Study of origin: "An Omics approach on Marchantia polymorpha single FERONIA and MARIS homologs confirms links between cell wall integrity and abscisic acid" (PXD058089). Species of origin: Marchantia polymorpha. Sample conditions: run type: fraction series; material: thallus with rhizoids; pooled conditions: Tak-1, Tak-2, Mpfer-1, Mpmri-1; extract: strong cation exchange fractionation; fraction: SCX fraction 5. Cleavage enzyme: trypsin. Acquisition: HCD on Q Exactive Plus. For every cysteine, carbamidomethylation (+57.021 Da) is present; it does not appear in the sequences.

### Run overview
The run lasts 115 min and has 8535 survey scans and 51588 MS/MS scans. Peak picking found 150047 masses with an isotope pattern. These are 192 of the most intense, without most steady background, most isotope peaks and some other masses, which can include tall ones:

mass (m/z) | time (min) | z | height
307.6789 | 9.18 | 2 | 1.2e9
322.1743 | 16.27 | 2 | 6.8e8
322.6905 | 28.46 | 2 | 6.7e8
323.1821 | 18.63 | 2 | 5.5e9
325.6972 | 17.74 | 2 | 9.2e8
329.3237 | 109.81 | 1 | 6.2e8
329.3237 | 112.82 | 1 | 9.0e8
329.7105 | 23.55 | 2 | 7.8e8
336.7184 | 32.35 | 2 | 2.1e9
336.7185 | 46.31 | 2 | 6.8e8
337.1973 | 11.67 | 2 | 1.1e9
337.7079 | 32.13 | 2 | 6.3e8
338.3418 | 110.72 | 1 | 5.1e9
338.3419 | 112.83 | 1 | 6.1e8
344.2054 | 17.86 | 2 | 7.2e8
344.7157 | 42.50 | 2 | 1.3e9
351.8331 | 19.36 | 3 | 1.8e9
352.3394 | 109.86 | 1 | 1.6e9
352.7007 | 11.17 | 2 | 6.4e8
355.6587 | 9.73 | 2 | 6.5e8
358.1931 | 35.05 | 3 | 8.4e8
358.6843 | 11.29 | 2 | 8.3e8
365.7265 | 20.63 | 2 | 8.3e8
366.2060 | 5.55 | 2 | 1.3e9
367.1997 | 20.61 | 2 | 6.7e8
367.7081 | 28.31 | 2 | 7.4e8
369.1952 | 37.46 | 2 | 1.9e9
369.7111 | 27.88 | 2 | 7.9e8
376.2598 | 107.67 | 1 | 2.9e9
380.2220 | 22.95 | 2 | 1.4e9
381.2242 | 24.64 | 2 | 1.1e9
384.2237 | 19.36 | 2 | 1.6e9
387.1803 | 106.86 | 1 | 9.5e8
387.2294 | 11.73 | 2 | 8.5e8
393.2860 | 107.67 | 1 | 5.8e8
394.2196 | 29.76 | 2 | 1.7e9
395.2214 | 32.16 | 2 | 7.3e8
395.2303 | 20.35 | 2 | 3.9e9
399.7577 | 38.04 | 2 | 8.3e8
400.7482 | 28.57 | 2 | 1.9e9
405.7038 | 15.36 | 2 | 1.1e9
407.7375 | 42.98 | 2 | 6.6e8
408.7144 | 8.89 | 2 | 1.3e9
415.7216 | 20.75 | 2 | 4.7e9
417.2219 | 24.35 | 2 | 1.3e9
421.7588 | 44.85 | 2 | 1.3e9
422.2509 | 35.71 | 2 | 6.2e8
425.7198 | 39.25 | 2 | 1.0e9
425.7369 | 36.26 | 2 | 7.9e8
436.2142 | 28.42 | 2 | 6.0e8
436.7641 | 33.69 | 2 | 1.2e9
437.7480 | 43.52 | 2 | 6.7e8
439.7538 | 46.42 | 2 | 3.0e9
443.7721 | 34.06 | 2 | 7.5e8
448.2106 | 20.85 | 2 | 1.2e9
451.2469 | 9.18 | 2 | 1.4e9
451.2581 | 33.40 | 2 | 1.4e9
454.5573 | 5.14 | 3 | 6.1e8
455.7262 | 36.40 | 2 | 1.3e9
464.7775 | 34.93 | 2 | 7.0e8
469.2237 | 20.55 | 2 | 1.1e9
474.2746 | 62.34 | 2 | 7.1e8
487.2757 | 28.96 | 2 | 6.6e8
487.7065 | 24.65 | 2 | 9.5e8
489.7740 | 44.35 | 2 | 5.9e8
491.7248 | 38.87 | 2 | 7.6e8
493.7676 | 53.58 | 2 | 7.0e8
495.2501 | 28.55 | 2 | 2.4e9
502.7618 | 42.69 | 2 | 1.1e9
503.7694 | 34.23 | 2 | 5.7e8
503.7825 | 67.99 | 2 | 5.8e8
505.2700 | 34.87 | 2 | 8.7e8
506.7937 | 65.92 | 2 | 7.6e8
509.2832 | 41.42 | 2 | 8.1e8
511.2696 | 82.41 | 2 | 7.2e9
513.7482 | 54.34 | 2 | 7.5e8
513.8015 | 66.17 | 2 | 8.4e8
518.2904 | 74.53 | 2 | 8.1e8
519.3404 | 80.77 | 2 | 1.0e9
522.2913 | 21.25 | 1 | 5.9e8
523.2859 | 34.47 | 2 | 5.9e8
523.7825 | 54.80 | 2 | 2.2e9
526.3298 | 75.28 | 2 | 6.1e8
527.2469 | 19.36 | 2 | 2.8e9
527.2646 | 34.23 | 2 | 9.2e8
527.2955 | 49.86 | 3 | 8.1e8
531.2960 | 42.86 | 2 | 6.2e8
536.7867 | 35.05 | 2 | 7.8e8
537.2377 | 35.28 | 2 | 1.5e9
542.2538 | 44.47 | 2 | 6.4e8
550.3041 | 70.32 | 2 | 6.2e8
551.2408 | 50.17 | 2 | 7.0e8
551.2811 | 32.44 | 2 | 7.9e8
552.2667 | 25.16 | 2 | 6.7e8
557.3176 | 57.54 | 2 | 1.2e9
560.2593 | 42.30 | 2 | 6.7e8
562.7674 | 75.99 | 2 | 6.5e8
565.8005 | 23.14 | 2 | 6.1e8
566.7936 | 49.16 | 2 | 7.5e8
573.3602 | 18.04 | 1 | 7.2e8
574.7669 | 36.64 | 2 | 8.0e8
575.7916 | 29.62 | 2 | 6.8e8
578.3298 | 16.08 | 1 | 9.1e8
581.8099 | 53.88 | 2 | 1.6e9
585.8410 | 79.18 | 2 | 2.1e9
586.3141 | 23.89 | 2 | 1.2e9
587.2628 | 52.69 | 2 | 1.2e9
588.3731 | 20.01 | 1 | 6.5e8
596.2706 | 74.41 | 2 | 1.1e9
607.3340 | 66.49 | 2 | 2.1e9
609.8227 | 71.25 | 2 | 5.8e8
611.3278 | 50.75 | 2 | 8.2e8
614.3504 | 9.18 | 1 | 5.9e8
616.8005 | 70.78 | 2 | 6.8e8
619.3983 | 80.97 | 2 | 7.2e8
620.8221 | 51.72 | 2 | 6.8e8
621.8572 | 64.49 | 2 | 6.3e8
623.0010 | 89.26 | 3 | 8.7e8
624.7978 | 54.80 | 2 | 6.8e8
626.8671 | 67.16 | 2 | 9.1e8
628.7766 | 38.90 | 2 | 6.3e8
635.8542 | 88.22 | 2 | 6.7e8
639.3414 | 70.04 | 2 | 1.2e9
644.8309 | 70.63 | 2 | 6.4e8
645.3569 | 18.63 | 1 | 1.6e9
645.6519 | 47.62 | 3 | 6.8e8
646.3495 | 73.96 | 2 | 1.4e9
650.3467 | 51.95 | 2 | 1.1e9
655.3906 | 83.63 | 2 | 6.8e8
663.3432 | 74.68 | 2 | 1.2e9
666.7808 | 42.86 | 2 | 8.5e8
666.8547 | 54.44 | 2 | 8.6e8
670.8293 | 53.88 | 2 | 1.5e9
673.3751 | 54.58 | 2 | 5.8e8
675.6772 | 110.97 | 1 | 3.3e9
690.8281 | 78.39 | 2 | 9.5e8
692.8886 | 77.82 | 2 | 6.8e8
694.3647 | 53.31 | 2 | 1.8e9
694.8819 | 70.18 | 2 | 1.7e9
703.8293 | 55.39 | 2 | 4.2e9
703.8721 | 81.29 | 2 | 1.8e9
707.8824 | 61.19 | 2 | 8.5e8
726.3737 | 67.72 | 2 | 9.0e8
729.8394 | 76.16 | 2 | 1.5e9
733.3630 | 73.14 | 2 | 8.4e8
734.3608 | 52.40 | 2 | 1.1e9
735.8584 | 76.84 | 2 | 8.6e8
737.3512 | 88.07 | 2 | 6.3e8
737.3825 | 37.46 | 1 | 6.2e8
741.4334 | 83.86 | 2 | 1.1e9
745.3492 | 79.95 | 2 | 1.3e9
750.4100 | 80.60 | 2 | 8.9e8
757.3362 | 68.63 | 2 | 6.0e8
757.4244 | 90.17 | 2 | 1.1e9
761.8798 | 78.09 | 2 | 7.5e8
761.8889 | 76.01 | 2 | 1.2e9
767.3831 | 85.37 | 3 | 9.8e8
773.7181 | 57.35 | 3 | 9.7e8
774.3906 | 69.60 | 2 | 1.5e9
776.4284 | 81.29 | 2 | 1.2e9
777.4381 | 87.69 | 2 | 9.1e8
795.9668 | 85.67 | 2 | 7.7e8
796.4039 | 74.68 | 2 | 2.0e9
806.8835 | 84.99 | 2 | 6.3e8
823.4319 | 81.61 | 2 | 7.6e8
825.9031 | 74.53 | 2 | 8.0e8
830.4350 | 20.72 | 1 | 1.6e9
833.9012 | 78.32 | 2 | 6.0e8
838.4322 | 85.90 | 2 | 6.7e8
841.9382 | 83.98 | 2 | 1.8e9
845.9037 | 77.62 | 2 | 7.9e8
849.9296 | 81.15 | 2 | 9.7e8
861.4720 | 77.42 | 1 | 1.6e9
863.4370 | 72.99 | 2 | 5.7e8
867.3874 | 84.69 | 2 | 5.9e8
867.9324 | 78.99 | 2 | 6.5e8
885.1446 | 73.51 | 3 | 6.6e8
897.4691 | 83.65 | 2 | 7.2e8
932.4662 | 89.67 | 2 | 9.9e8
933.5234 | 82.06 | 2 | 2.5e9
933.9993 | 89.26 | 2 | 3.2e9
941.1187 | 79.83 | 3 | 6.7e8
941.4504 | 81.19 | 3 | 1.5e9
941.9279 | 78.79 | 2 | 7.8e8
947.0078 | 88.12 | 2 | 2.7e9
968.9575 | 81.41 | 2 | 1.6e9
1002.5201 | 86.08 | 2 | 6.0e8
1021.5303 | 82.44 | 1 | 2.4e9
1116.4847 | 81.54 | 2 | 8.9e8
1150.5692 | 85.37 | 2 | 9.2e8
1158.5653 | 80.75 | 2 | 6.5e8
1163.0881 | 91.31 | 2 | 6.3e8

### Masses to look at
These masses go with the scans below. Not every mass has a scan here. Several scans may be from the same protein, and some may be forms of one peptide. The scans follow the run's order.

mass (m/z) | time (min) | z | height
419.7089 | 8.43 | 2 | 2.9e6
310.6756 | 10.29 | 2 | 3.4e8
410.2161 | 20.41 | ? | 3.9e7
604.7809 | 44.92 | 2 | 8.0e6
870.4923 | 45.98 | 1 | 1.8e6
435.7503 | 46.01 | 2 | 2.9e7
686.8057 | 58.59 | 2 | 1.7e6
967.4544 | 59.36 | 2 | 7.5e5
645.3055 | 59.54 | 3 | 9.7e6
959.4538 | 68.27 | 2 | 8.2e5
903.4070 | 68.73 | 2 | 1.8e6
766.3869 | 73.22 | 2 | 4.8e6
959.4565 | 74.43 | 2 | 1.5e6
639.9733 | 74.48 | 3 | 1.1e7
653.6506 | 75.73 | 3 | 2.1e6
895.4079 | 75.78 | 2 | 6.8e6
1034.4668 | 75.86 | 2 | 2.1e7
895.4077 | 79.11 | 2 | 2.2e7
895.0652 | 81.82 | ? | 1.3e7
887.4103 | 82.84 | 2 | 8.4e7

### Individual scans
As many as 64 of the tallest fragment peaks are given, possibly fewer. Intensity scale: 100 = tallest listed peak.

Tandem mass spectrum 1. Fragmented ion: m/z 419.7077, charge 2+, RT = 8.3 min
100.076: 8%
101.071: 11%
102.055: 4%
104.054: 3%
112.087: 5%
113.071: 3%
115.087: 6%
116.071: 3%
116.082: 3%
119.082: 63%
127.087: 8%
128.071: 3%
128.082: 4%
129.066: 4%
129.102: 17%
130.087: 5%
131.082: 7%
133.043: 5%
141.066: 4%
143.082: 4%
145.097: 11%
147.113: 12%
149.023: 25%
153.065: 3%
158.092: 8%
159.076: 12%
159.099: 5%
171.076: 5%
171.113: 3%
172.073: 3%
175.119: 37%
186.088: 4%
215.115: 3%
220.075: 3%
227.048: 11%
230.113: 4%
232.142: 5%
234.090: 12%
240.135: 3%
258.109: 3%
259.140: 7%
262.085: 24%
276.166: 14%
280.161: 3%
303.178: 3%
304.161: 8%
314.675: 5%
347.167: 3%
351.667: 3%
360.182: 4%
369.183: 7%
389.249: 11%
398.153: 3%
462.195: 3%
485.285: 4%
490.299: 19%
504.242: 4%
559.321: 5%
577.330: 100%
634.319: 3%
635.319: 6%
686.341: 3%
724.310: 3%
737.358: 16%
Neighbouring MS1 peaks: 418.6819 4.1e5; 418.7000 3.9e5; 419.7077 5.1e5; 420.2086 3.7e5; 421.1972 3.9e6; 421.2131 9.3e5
Peak assignments: 175.119 y1 +R, 276.166 y2 +T, 389.249 y3 +I, 490.299 y4 +T, 577.330 y5 +S, 737.358 y6 +C, 369.183 y6^2, 262.085 b2 +TC, 158.092 y1-NH3, 259.140 y2-NH3, 559.321 y5-H2O, 280.161 y5-H2O^2, 360.182 y6-H2O^2, 234.090 a2, 112.087 immonium R-NH3, 133.043 immonium C(cam)
Best candidate: TCSTITR (99%)

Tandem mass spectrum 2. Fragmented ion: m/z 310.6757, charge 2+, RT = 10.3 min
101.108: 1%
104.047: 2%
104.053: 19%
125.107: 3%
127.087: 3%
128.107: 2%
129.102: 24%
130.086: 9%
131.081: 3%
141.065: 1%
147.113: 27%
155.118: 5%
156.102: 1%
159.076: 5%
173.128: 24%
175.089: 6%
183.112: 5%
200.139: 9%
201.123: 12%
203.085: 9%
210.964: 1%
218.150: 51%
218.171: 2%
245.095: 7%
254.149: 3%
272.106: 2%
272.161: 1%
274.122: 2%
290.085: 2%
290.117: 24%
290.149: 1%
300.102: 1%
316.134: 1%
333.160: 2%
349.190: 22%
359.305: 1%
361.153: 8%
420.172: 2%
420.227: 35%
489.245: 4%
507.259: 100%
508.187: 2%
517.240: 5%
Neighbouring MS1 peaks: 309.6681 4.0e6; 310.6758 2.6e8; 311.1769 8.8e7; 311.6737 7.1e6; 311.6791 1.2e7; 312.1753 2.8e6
Peak assignments: no ion series assigned
Best candidate: no confident match

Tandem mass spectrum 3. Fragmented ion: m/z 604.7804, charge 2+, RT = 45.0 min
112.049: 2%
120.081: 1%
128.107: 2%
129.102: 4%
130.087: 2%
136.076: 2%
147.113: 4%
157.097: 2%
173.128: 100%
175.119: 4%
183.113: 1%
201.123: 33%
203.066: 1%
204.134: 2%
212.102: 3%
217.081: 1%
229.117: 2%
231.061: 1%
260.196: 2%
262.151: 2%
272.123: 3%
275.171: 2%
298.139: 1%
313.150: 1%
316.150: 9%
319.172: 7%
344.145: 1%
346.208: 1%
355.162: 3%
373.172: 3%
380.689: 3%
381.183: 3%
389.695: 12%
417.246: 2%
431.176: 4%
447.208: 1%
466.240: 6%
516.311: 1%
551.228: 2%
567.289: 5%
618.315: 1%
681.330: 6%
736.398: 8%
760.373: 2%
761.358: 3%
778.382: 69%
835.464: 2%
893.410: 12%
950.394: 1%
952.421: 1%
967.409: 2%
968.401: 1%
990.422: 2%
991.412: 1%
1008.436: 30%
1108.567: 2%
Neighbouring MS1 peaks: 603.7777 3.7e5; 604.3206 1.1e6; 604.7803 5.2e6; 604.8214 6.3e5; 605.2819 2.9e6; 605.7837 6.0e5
Peak assignments: 175.119 y1 +R, 262.151 y2 +S, 319.172 y3 +G, 466.240 y4 +F, 567.289 y5 +T, 681.330 y6 +N, 778.382 y7 +P, 389.695 y7^2, 893.410 y8 +D, 447.208 y8^2, 1008.436 y9 +D, 201.123 b2 +SL, 316.150 b3 +D, 431.176 b4 +D, 760.373 y7-H2O, 761.358 y7-NH3, 380.689 y7-H2O^2, 381.183 y7-NH3^2, 990.422 y9-H2O, 991.412 y9-NH3, 183.113 b2-H2O, 298.139 b3-H2O, 173.128 a2, 203.066 int DD-CO, 212.102 int PN, 229.117 int LD, 231.061 int DD, 313.150 int PNT, 344.145 int LDD, 120.081 immonium F
Best candidate: SLDDPNTFGSR (99%)

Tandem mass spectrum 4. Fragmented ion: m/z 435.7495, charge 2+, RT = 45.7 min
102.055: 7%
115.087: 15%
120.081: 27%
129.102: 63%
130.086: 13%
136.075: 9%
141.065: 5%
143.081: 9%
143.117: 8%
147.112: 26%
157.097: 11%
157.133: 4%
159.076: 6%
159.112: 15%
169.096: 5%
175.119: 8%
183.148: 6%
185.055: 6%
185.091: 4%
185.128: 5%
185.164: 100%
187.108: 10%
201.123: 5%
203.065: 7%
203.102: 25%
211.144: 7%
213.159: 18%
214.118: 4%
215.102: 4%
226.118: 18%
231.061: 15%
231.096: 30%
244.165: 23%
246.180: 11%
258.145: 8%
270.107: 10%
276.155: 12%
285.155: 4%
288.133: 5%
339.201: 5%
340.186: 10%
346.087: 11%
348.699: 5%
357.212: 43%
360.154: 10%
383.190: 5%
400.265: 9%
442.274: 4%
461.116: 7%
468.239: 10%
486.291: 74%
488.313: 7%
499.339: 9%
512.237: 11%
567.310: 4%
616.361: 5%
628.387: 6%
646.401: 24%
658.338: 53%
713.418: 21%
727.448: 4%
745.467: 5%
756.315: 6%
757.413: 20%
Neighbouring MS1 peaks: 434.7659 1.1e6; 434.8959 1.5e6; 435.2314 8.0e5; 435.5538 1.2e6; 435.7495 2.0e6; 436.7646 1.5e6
Peak assignments: 147.112 y1 +K, 276.155 y2 +E, 486.291 y4 +PL, 658.338 y6 +GD, 757.413 y7 +V, 213.159 b2 +LV, 129.102 y1-H2O, 130.086 y1-NH3, 258.145 y2-H2O, 185.164 a2, 270.107 int GDP, 340.186 int PLE, 383.190 int GDPL, 102.055 immonium E
Best candidate: LVGDPLEK (99%)

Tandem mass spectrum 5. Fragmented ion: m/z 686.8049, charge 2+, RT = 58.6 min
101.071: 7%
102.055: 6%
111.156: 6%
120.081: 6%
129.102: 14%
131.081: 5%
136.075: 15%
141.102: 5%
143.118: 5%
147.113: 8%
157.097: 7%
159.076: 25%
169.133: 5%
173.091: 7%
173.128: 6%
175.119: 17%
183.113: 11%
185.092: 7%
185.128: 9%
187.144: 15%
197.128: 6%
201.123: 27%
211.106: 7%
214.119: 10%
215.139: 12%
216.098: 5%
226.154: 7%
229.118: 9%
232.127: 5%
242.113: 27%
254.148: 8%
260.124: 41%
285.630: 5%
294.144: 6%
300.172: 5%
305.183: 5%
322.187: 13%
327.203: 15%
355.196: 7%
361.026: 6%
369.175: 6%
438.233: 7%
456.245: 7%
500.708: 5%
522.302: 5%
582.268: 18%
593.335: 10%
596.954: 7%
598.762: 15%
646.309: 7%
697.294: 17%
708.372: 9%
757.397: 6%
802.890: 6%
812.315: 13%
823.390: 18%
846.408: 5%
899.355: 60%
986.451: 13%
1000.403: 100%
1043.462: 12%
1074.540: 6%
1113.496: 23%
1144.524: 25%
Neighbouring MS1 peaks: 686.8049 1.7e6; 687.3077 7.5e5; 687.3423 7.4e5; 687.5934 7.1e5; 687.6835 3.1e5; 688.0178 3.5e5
Peak assignments: 175.119 y1 +R, 322.187 y2 +F, 582.268 y4 +ME, 697.294 y5 +D, 812.315 y6 +D, 899.355 y7 +S, 1000.403 y8 +T, 500.708 y8^2, 1113.496 y9 +L, 159.076 b2 +TG, 260.124 b3 +T, 598.762 y10-H2O^2, 242.113 b3-H2O, 355.196 b4-H2O, 456.245 b5-H2O, 131.081 a2, 232.127 a3, 187.144 int TL-CO, 197.128 int TL-H2O, 215.139 int TL, 102.055 immonium E, 120.081 immonium F
Best candidate: TGTLTSDDMEFR (99%)

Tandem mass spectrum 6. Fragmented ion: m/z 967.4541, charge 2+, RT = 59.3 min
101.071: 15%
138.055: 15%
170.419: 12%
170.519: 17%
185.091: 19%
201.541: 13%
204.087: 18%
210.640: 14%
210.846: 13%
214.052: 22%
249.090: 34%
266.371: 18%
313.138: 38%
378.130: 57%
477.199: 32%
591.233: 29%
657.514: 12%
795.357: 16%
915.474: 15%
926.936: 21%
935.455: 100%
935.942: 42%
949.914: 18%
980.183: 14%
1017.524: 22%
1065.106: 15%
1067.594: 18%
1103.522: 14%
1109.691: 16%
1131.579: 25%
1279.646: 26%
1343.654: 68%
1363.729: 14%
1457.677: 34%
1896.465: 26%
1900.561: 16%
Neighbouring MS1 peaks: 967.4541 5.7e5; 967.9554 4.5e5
Peak assignments: 1017.524 y8, 1131.579 y9 +N, 1343.654 y11 +PD, 1457.677 y12 +N, 249.090 b2 +TM(ox), 378.130 b3 +E, 477.199 b4 +V, 591.233 b5 +N, 185.091 b2-CH4SO
Best candidate: TM(ox)EVNPDNPIM(ox)DELRK (90%)

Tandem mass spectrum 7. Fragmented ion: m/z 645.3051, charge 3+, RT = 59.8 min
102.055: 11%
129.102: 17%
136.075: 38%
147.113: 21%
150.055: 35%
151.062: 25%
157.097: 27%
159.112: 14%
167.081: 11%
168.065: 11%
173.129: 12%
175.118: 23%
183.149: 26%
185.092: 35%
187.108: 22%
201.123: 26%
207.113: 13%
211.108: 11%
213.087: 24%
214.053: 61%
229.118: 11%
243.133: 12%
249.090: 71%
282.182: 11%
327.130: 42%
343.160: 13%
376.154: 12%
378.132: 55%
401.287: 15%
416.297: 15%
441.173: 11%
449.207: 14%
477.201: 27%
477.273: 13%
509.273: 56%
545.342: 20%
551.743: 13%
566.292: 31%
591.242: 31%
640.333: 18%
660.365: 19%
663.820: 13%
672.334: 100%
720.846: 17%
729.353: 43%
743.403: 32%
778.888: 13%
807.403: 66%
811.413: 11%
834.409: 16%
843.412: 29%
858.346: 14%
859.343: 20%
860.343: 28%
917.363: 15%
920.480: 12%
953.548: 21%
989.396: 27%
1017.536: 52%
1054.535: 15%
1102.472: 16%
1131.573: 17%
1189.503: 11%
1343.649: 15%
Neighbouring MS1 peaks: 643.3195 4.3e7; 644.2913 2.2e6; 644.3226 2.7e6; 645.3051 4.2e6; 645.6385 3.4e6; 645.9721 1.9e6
Same neutral mass as scan 6, in a different charge state and at about the same time. Recurring here: that scan's b2, b3, b4, b5, y8, y9 and y11.
Peak assignments: 147.113 y1 +K, 416.297 y3 +LR, 545.342 y4 +E, 660.365 y5 +D, 807.403 y6 +M(ox), 920.480 y7 +I, 1017.536 y8 +P, 509.273 y8^2, 1131.573 y9 +N, 566.292 y9^2, 1343.649 y11 +PD, 672.334 y11^2, 729.353 y12^2 +N, 778.888 y13^2 +V, 843.412 y14^2 +E, 249.090 b2 +TM(ox), 378.132 b3 +E, 477.201 b4 +V, 591.242 b5 +N, 917.363 b8 +PDN, 129.102 y1-H2O, 743.403 y6-CH4SO, 477.273 y8-CH4SO^2, 640.333 y11-CH4SO^2, 663.820 y11-NH3^2, 720.846 y12-NH3^2, 811.413 y14-CH4SO^2, 834.409 y14-H2O^2, 185.092 b2-CH4SO, 449.207 a4, 201.123 int EV-CO, 211.108 int EV-H2O, 213.087 int PD, 229.118 int EV, 243.133 int EL, 327.130 int NPD, 343.160 int EVN, 376.154 int M(ox)EV, 441.173 int NPDN, 102.055 immonium E
Best candidate: TM(ox)EVNPDNPIM(ox)DELRK (99%)

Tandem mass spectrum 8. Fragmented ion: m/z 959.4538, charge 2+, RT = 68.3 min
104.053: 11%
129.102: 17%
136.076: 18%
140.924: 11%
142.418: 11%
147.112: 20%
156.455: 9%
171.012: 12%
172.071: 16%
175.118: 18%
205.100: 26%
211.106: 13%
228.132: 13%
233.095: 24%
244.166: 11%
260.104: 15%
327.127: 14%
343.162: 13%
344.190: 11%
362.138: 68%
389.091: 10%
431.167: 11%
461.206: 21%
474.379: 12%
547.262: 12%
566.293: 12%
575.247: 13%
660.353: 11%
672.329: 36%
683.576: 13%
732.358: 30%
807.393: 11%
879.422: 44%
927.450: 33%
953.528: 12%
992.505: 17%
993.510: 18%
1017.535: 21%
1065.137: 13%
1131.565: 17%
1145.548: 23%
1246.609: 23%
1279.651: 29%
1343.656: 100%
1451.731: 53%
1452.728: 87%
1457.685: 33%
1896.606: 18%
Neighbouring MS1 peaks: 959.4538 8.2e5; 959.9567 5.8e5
Against scan 7, this peptide measures about 16.00 Da lighter. The peaks in common include that scan's y1, y6, y8, y9, y9^2, y11 and y11^2. Shifted by that mass: scan 7's b2 to 233.095, b3 to 362.138, b4 to 461.206, b5 to 575.247.
Peak assignments: 147.112 y1 +K, 807.393 y6, 1017.535 y8 +PI, 1131.565 y9 +N, 566.293 y9^2, 1246.609 y10 +D, 1343.656 y11 +P, 672.329 y11^2, 1457.685 y12 +N, 233.095 b2 +TM, 362.138 b3 +E, 461.206 b4 +V, 575.247 b5 +N, 129.102 y1-H2O, 1279.651 y11-CH4SO, 205.100 a2, 927.450 p-CH4SO^2, 327.127 int NPD, 343.162 int EVN, 104.053 immonium M
Best candidate: TMEVNPDNPIM(ox)DELRK (99%)

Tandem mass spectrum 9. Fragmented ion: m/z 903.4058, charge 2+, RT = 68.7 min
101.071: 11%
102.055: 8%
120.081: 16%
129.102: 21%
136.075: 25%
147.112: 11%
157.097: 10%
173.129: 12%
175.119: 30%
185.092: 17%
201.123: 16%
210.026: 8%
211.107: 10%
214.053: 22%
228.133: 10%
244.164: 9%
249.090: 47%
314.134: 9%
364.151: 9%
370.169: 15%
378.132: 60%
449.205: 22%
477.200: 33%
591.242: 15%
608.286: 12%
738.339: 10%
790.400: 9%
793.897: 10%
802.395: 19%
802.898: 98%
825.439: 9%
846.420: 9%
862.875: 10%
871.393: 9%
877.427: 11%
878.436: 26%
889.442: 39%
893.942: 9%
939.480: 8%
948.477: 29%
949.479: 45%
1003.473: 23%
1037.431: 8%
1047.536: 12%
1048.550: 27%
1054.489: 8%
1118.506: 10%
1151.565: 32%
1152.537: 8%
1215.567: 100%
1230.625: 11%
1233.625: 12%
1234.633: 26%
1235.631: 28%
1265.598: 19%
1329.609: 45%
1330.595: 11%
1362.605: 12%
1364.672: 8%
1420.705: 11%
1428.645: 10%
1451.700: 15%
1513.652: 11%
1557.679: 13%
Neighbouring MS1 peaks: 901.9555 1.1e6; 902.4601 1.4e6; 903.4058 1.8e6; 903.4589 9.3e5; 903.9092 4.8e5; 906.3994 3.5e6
Relative to scan 7, the neutral mass is about 128.10 Da lighter. Recurring here: scan 7's b2, b3, b4 and b5. Shifted by that mass, divided by the ion's charge: that scan's y8 to 889.442 (y7 here), y11 to 1215.567 (y10 here), y11^2 to 608.286 (y10^2 here).
Peak assignments: 175.119 y1 +R, 889.442 y7, 1118.506 y9 +DN, 1215.567 y10 +P, 608.286 y10^2, 1329.609 y11 +N, 249.090 b2 +TM(ox), 378.132 b3 +E, 477.200 b4 +V, 591.242 b5 +N, 1151.565 y10-CH4SO, 1364.672 y12-CH4SO, 185.092 b2-CH4SO, 314.134 b3-CH4SO, 449.205 a4, 102.055 immonium E
Best candidate: TM(ox)EVNPDNPIM(ox)DELR (99%)
Likely also present: ISPSGQWVASGDVSGTVR (2+), giving 201.123 b2, 790.400 y8, 948.477 y10, 1047.536 y11, 1233.625 y12

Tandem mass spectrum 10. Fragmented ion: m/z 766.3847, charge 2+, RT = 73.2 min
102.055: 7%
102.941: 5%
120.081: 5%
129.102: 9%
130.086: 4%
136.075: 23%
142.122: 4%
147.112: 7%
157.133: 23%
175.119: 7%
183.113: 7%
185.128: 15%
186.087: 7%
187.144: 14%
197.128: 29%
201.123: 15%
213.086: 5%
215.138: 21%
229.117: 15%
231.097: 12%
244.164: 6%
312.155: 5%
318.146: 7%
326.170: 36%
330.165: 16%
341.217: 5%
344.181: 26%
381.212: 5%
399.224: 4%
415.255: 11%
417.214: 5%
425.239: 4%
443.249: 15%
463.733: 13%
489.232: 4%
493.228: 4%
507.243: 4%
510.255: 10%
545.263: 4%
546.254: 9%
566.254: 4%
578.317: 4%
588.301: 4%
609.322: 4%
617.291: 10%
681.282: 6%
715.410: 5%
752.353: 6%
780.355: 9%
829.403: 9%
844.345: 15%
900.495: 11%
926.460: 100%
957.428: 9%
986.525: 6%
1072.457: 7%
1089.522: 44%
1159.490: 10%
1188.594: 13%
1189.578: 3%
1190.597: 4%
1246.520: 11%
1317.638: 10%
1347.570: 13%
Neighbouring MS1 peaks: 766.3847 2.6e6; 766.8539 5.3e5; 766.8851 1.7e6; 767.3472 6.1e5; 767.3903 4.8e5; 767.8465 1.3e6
Peak assignments: 147.112 y1 +K, 381.212 y3 +AY, 510.255 y4 +E, 609.322 y5 +V, 829.403 y7 +GY, 926.460 y8 +P, 463.733 y8^2, 1089.522 y9 +Y, 545.263 y9^2, 1188.594 y10 +V, 1317.638 y11 +E, 215.138 b2 +LT, 344.181 b3 +E, 443.249 b4 +V, 129.102 y1-H2O, 130.086 y1-NH3, 493.228 y4-NH3, 197.128 b2-H2O, 326.170 b3-H2O, 425.239 b4-H2O, 588.301 b5-H2O, 187.144 a2, 415.255 a4, 201.123 int EV-CO, 213.086 int TE-H2O, 229.117 int EV, 231.097 int TE, 312.155 int TEV-H2O, 318.146 int YPG, 330.165 int TEV, 417.214 int VYPG, 489.232 int EVYP, 546.254 int PGYVE, 617.291 int PGYVEA, 102.055 immonium E, 136.075 immonium Y
Best candidate: LTEVYPGYVEAYK (99%)

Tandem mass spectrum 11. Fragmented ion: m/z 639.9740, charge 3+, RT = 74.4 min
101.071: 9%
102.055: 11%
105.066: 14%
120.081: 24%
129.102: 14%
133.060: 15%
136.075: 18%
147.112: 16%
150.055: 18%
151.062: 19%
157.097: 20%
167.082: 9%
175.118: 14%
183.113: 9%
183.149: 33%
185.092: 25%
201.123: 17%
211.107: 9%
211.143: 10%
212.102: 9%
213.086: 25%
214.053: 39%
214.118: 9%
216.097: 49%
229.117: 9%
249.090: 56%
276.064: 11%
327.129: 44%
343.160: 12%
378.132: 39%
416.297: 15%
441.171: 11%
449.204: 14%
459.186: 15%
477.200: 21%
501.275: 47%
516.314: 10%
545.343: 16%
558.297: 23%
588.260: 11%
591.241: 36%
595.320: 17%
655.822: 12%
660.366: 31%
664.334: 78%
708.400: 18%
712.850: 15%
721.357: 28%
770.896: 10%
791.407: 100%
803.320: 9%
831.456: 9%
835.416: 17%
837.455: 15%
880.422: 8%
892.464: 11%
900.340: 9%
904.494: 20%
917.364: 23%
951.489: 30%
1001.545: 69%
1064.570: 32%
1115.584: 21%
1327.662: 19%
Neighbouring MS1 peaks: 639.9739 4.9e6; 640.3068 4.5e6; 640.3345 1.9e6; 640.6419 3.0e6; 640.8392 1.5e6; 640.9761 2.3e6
Against scan 7, the neutral mass is about 15.99 Da lighter. The peaks in common include that scan's b3, b4, b5, b8, y1, y3, y4 and y5. Shifted by that mass, divided by the ion's charge: that scan's y6 to 791.407, y7 to 904.494, y8 to 1001.545, y8^2 to 501.275, y9 to 1115.584.
Peak assignments: 147.112 y1 +K, 416.297 y3 +LR, 545.343 y4 +E, 660.366 y5 +D, 791.407 y6 +M, 904.494 y7 +I, 1001.545 y8 +P, 501.275 y8^2, 1115.584 y9 +N, 558.297 y9^2, 1327.662 y11 +PD, 664.334 y11^2, 721.357 y12^2 +N, 770.896 y13^2 +V, 835.416 y14^2 +E, 249.090 b2 +TM(ox), 378.132 b3 +E, 477.200 b4 +V, 591.241 b5 +N, 803.320 b7 +PD, 917.364 b8 +N, 129.102 y1-H2O, 655.822 y11-NH3^2, 712.850 y12-NH3^2, 185.092 b2-CH4SO, 459.186 b4-H2O, 900.340 b8-NH3, 449.204 a4, 183.149 int PI-CO, 201.123 int EV-CO, 211.107 int EV-H2O, 211.143 int PI, 212.102 int NP, 213.086 int PD, 214.118 int VN, 229.117 int EV, 327.129 int NPD, 343.160 int EVN, 441.171 int NPDN, 102.055 immonium E
Best candidate: TM(ox)EVNPDNPIMDELRK (99%)

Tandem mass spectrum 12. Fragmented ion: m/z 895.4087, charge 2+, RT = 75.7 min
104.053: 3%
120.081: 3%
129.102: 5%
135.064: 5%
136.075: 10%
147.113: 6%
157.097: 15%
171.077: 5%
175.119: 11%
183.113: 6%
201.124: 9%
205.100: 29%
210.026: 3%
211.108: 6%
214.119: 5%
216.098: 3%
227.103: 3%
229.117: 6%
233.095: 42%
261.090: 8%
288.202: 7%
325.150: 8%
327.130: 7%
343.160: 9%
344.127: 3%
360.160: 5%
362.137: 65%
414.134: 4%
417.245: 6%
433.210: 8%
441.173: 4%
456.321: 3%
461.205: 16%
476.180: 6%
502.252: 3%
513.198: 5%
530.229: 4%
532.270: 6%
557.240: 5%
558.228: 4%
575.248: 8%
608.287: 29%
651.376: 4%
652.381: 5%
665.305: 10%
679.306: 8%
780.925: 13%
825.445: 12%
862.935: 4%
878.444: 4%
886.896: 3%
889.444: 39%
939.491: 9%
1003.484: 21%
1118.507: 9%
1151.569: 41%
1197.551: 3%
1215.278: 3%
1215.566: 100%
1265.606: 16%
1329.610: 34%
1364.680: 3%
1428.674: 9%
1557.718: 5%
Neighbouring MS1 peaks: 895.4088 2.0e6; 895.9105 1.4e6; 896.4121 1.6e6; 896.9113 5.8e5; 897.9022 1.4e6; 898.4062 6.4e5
Compared with scan 9, this peptide measures about 15.99 Da lighter. The peaks in common include scan 9's y1, y7, y9, y10, y10^2 and y11. Moved by the same mass: that scan's b2 to 233.095, b3 to 362.137, b4 to 461.205, b5 to 575.248.
Peak assignments: 175.119 y1 +R, 288.202 y2 +L, 417.245 y3 +E, 532.270 y4 +D, 679.306 y5 +M(ox), 889.444 y7 +PI, 1003.484 y8 +N, 1118.507 y9 +D, 1215.566 y10 +P, 608.287 y10^2, 1329.610 y11 +N, 665.305 y11^2, 1428.674 y12 +V, 1557.718 y13 +E, 233.095 b2 +TM, 362.137 b3 +E, 461.205 b4 +V, 575.248 b5 +N, 825.445 y7-CH4SO, 939.491 y8-CH4SO, 1151.569 y10-CH4SO, 1197.551 y10-H2O, 1265.606 y11-CH4SO, 1364.680 y12-CH4SO, 344.127 b3-H2O, 557.240 b5-H2O, 205.100 a2, 433.210 a4, 886.896 p-NH3^2, 201.124 int EV-CO, 211.108 int EV-H2O, 214.119 int VN, 229.117 int EV, 261.090 int ME, 325.150 int EVN-H2O, 327.130 int NPD, 343.160 int EVN, 360.160 int MEV, 441.173 int NPDN, 104.053 immonium M
Best candidate: TMEVNPDNPIM(ox)DELR (99%)

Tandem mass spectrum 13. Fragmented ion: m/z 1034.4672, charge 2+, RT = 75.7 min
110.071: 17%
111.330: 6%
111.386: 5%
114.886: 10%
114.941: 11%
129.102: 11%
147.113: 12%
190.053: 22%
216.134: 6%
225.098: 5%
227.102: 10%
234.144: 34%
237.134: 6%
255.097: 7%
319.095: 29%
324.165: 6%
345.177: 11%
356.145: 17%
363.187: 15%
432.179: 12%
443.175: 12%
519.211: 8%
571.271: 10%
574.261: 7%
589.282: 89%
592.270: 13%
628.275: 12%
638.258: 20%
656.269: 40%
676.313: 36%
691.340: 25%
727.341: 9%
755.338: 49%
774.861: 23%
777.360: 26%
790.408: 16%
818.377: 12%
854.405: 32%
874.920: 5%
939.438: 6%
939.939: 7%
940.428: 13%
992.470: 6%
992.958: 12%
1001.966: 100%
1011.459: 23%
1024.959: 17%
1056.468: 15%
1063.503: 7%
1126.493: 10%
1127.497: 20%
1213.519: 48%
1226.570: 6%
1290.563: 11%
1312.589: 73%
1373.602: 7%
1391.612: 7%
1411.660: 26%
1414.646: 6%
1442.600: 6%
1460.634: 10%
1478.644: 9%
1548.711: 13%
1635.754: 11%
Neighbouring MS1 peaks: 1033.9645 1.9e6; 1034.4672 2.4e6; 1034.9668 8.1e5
Peak assignments: no ion series assigned
Best candidate: none found

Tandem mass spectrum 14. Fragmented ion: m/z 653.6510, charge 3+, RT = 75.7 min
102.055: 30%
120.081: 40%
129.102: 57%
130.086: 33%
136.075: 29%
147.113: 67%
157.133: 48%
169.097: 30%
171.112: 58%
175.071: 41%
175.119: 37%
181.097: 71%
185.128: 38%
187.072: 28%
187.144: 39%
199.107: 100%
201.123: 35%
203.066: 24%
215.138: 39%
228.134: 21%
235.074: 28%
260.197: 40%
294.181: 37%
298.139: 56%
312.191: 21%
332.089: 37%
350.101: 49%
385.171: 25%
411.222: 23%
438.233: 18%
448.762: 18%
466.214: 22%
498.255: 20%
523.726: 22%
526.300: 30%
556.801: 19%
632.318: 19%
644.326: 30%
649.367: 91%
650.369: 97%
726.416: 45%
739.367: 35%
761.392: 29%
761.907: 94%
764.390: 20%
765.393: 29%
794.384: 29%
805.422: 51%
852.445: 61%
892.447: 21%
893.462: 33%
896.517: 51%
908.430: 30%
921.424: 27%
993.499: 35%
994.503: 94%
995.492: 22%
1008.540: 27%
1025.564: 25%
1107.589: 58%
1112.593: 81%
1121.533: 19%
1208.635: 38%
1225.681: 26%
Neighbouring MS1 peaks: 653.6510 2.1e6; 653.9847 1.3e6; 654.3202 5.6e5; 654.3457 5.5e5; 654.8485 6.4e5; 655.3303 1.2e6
Peak assignments: 147.113 y1 +K, 260.197 y2 +I, 526.300 y4 +HE, 726.416 y6 +SL, 896.517 y8 +GL, 448.762 y8^2, 1025.564 y9 +E, 1112.593 y10 +S, 556.801 y10^2, 1225.681 y11 +I, 761.907 y14^2 +PAE, 805.422 y15^2 +S, 203.066 b2 +DS, 350.101 b3 +M(ox), 129.102 y1-H2O, 130.086 y1-NH3, 1008.540 y9-NH3, 332.089 b3-H2O, 175.071 a2, 632.318 p-CH4SO^3, 298.139 int PAE, 385.171 int SPAE, 411.222 int PAEI, 498.255 int PAEIS, 102.055 immonium E
Best candidate: DSM(ox)SPAEISEGLSLHEIK (99%)

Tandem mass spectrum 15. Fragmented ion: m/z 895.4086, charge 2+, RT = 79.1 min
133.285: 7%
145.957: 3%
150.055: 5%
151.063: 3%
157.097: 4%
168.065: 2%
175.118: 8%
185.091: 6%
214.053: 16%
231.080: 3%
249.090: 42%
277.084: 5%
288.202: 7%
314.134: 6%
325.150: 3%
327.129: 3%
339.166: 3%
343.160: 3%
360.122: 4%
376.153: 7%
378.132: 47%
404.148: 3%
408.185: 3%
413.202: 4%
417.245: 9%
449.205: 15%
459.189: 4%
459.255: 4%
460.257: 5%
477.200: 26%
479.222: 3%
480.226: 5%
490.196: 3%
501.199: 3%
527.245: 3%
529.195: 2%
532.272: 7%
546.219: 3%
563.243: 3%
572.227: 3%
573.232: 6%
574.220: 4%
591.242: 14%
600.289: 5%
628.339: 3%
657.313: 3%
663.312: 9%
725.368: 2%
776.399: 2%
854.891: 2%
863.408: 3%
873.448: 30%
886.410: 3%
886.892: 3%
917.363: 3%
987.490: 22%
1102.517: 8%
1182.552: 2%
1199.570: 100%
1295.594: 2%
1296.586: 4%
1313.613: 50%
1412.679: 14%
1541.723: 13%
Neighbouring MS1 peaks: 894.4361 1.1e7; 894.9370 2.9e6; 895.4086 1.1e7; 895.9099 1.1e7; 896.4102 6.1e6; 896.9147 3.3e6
Same precursor as scan 12, but 3 min later. A modification may sit on another residue here, which would move the fragments between the two sites. The peaks in common include that scan's y1, y2, y3 and y4.
Peak assignments: 175.118 y1 +R, 288.202 y2 +L, 417.245 y3 +E, 532.272 y4 +D, 663.312 y5 +M, 776.399 y6 +I, 873.448 y7 +P, 987.490 y8 +N, 1102.517 y9 +D, 1199.570 y10 +P, 600.289 y10^2, 1313.613 y11 +N, 657.313 y11^2, 1412.679 y12 +V, 1541.723 y13 +E, 249.090 b2 +TM(ox), 378.132 b3 +E, 477.200 b4 +V, 591.242 b5 +N, 917.363 b8 +PDN, 1182.552 y10-NH3, 1295.594 y11-H2O, 1296.586 y11-NH3, 185.091 b2-CH4SO, 231.080 b2-H2O, 314.134 b3-CH4SO, 360.122 b3-H2O, 413.202 b4-CH4SO, 459.189 b4-H2O, 527.245 b5-CH4SO, 573.232 b5-H2O, 574.220 b5-NH3, 449.205 a4, 863.408 p-CH4SO^2, 886.410 p-H2O^2, 886.892 p-NH3^2, 277.084 int M(ox)E, 325.150 int EVN-H2O, 327.129 int NPD, 343.160 int EVN, 376.153 int M(ox)EV, 490.196 int M(ox)EVN
Best candidate: TM(ox)EVNPDNPIMDELR (99%)

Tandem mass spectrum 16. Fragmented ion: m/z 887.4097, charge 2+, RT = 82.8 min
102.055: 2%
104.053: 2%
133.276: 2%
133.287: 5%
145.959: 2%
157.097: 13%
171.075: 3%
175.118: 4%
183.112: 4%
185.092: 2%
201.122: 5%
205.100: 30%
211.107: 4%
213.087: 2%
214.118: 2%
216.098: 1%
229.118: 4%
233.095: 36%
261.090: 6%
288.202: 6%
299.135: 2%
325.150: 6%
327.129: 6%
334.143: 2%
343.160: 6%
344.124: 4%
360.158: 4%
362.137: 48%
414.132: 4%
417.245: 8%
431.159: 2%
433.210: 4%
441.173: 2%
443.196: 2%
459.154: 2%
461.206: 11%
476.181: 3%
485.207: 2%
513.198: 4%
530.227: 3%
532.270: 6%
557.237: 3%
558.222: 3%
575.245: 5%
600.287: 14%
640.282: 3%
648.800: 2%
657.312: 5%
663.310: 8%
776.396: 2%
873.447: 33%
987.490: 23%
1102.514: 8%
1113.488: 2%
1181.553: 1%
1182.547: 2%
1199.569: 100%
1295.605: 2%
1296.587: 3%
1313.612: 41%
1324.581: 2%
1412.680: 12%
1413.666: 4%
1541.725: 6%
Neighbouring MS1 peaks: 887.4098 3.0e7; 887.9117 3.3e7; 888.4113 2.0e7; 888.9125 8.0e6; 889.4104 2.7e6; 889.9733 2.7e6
Compared with scan 15, the neutral mass is about 16.00 Da lighter. Shared peaks include that scan's y8, y9, y10, y10^2, y11, y11^2, y12 and y13. Moved by the same mass: scan 15's b2 to 233.095, b3 to 362.137, b4 to 461.206, b5 to 575.245.
Peak assignments: 175.118 y1 +R, 288.202 y2 +L, 417.245 y3 +E, 532.270 y4 +D, 663.310 y5 +M, 776.396 y6 +I, 873.447 y7 +P, 987.490 y8 +N, 1102.514 y9 +D, 1199.569 y10 +P, 600.287 y10^2, 1313.612 y11 +N, 657.312 y11^2, 1412.680 y12 +V, 1541.725 y13 +E, 233.095 b2 +TM, 362.137 b3 +E, 461.206 b4 +V, 575.245 b5 +N, 1181.553 y10-H2O, 1182.547 y10-NH3, 1295.605 y11-H2O, 1296.587 y11-NH3, 648.800 y11-NH3^2, 344.124 b3-H2O, 443.196 b4-H2O, 557.237 b5-H2O, 558.222 b5-NH3, 205.100 a2, 334.143 a3, 433.210 a4, 185.092 int PD-CO, 201.122 int EV-CO, 211.107 int EV-H2O, 213.087 int PD, 214.118 int VN, 229.118 int EV, 261.090 int ME, 325.150 int EVN-H2O, 327.129 int NPD, 343.160 int EVN, 360.158 int MEV, 441.173 int NPDN, 102.055 immonium E, 104.053 immonium M
Best candidate: TMEVNPDNPIMDELR (99%)

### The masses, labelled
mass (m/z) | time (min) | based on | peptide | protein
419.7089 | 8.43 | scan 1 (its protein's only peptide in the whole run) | TCSTITR | Uncharacterized protein (A0A176WKT9) (rests on one peptide)
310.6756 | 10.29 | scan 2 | unknown | -
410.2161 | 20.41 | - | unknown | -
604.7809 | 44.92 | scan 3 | SLDDPNTFGSR | Histidine kinase/HSP90-like ATPase domain-containing protein (A0A176WK91)
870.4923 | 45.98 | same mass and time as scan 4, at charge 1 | LVGDPLEK | Cation-transporting ATPase (A0A176WM28)
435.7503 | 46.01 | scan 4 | LVGDPLEK | Cation-transporting ATPase (A0A176WM28)
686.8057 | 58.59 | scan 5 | TGTLTSDDMEFR | Cation-transporting ATPase (A0A176WM28)
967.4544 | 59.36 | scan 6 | TM(ox)EVNPDNPIM(ox)DELRK | Histidine kinase/HSP90-like ATPase domain-containing protein (A0A176WK91)
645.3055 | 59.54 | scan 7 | TM(ox)EVNPDNPIM(ox)DELRK | Histidine kinase/HSP90-like ATPase domain-containing protein (A0A176WK91)
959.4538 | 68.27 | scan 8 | TMEVNPDNPIM(ox)DELRK | Histidine kinase/HSP90-like ATPase domain-containing protein (A0A176WK91)
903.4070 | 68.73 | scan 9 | TM(ox)EVNPDNPIM(ox)DELR | Histidine kinase/HSP90-like ATPase domain-containing protein (A0A176WK91)
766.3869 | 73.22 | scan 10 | LTEVYPGYVEAYK | Cation-transporting ATPase (A0A176WM28)
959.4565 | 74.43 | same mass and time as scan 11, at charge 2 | TM(ox)EVNPDNPIMDELRK | Histidine kinase/HSP90-like ATPase domain-containing protein (A0A176WK91)
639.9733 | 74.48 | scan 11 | TM(ox)EVNPDNPIMDELRK | Histidine kinase/HSP90-like ATPase domain-containing protein (A0A176WK91)
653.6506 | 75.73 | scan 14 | DSM(ox)SPAEISEGLSLHEIK | ADP-ribosylation factor-like protein 5 (A0A176WMT6)
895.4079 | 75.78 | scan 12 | TMEVNPDNPIM(ox)DELR | Histidine kinase/HSP90-like ATPase domain-containing protein (A0A176WK91)
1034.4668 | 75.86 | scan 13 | unknown | -
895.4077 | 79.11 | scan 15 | TM(ox)EVNPDNPIMDELR | Histidine kinase/HSP90-like ATPase domain-containing protein (A0A176WK91)
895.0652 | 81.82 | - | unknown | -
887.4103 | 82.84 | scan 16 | TMEVNPDNPIMDELR | Histidine kinase/HSP90-like ATPase domain-containing protein (A0A176WK91)

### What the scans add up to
- Scans 3, 6, 7, 8, 9, 11, 12, 15 and 16: 3 peptides of Histidine kinase/HSP90-like ATPase domain-containing protein (AXG93_4689s1050, A0A176WK91). These scans cover residues 608-623 and 652-662 of its 703 residues.
- Scans 4, 5 and 10: 3 peptides of Cation-transporting ATPase (AXG93_1200s1680, A0A176WM28). These scans cover residues 513-524, 563-570 and 636-648 of its 1247 residues.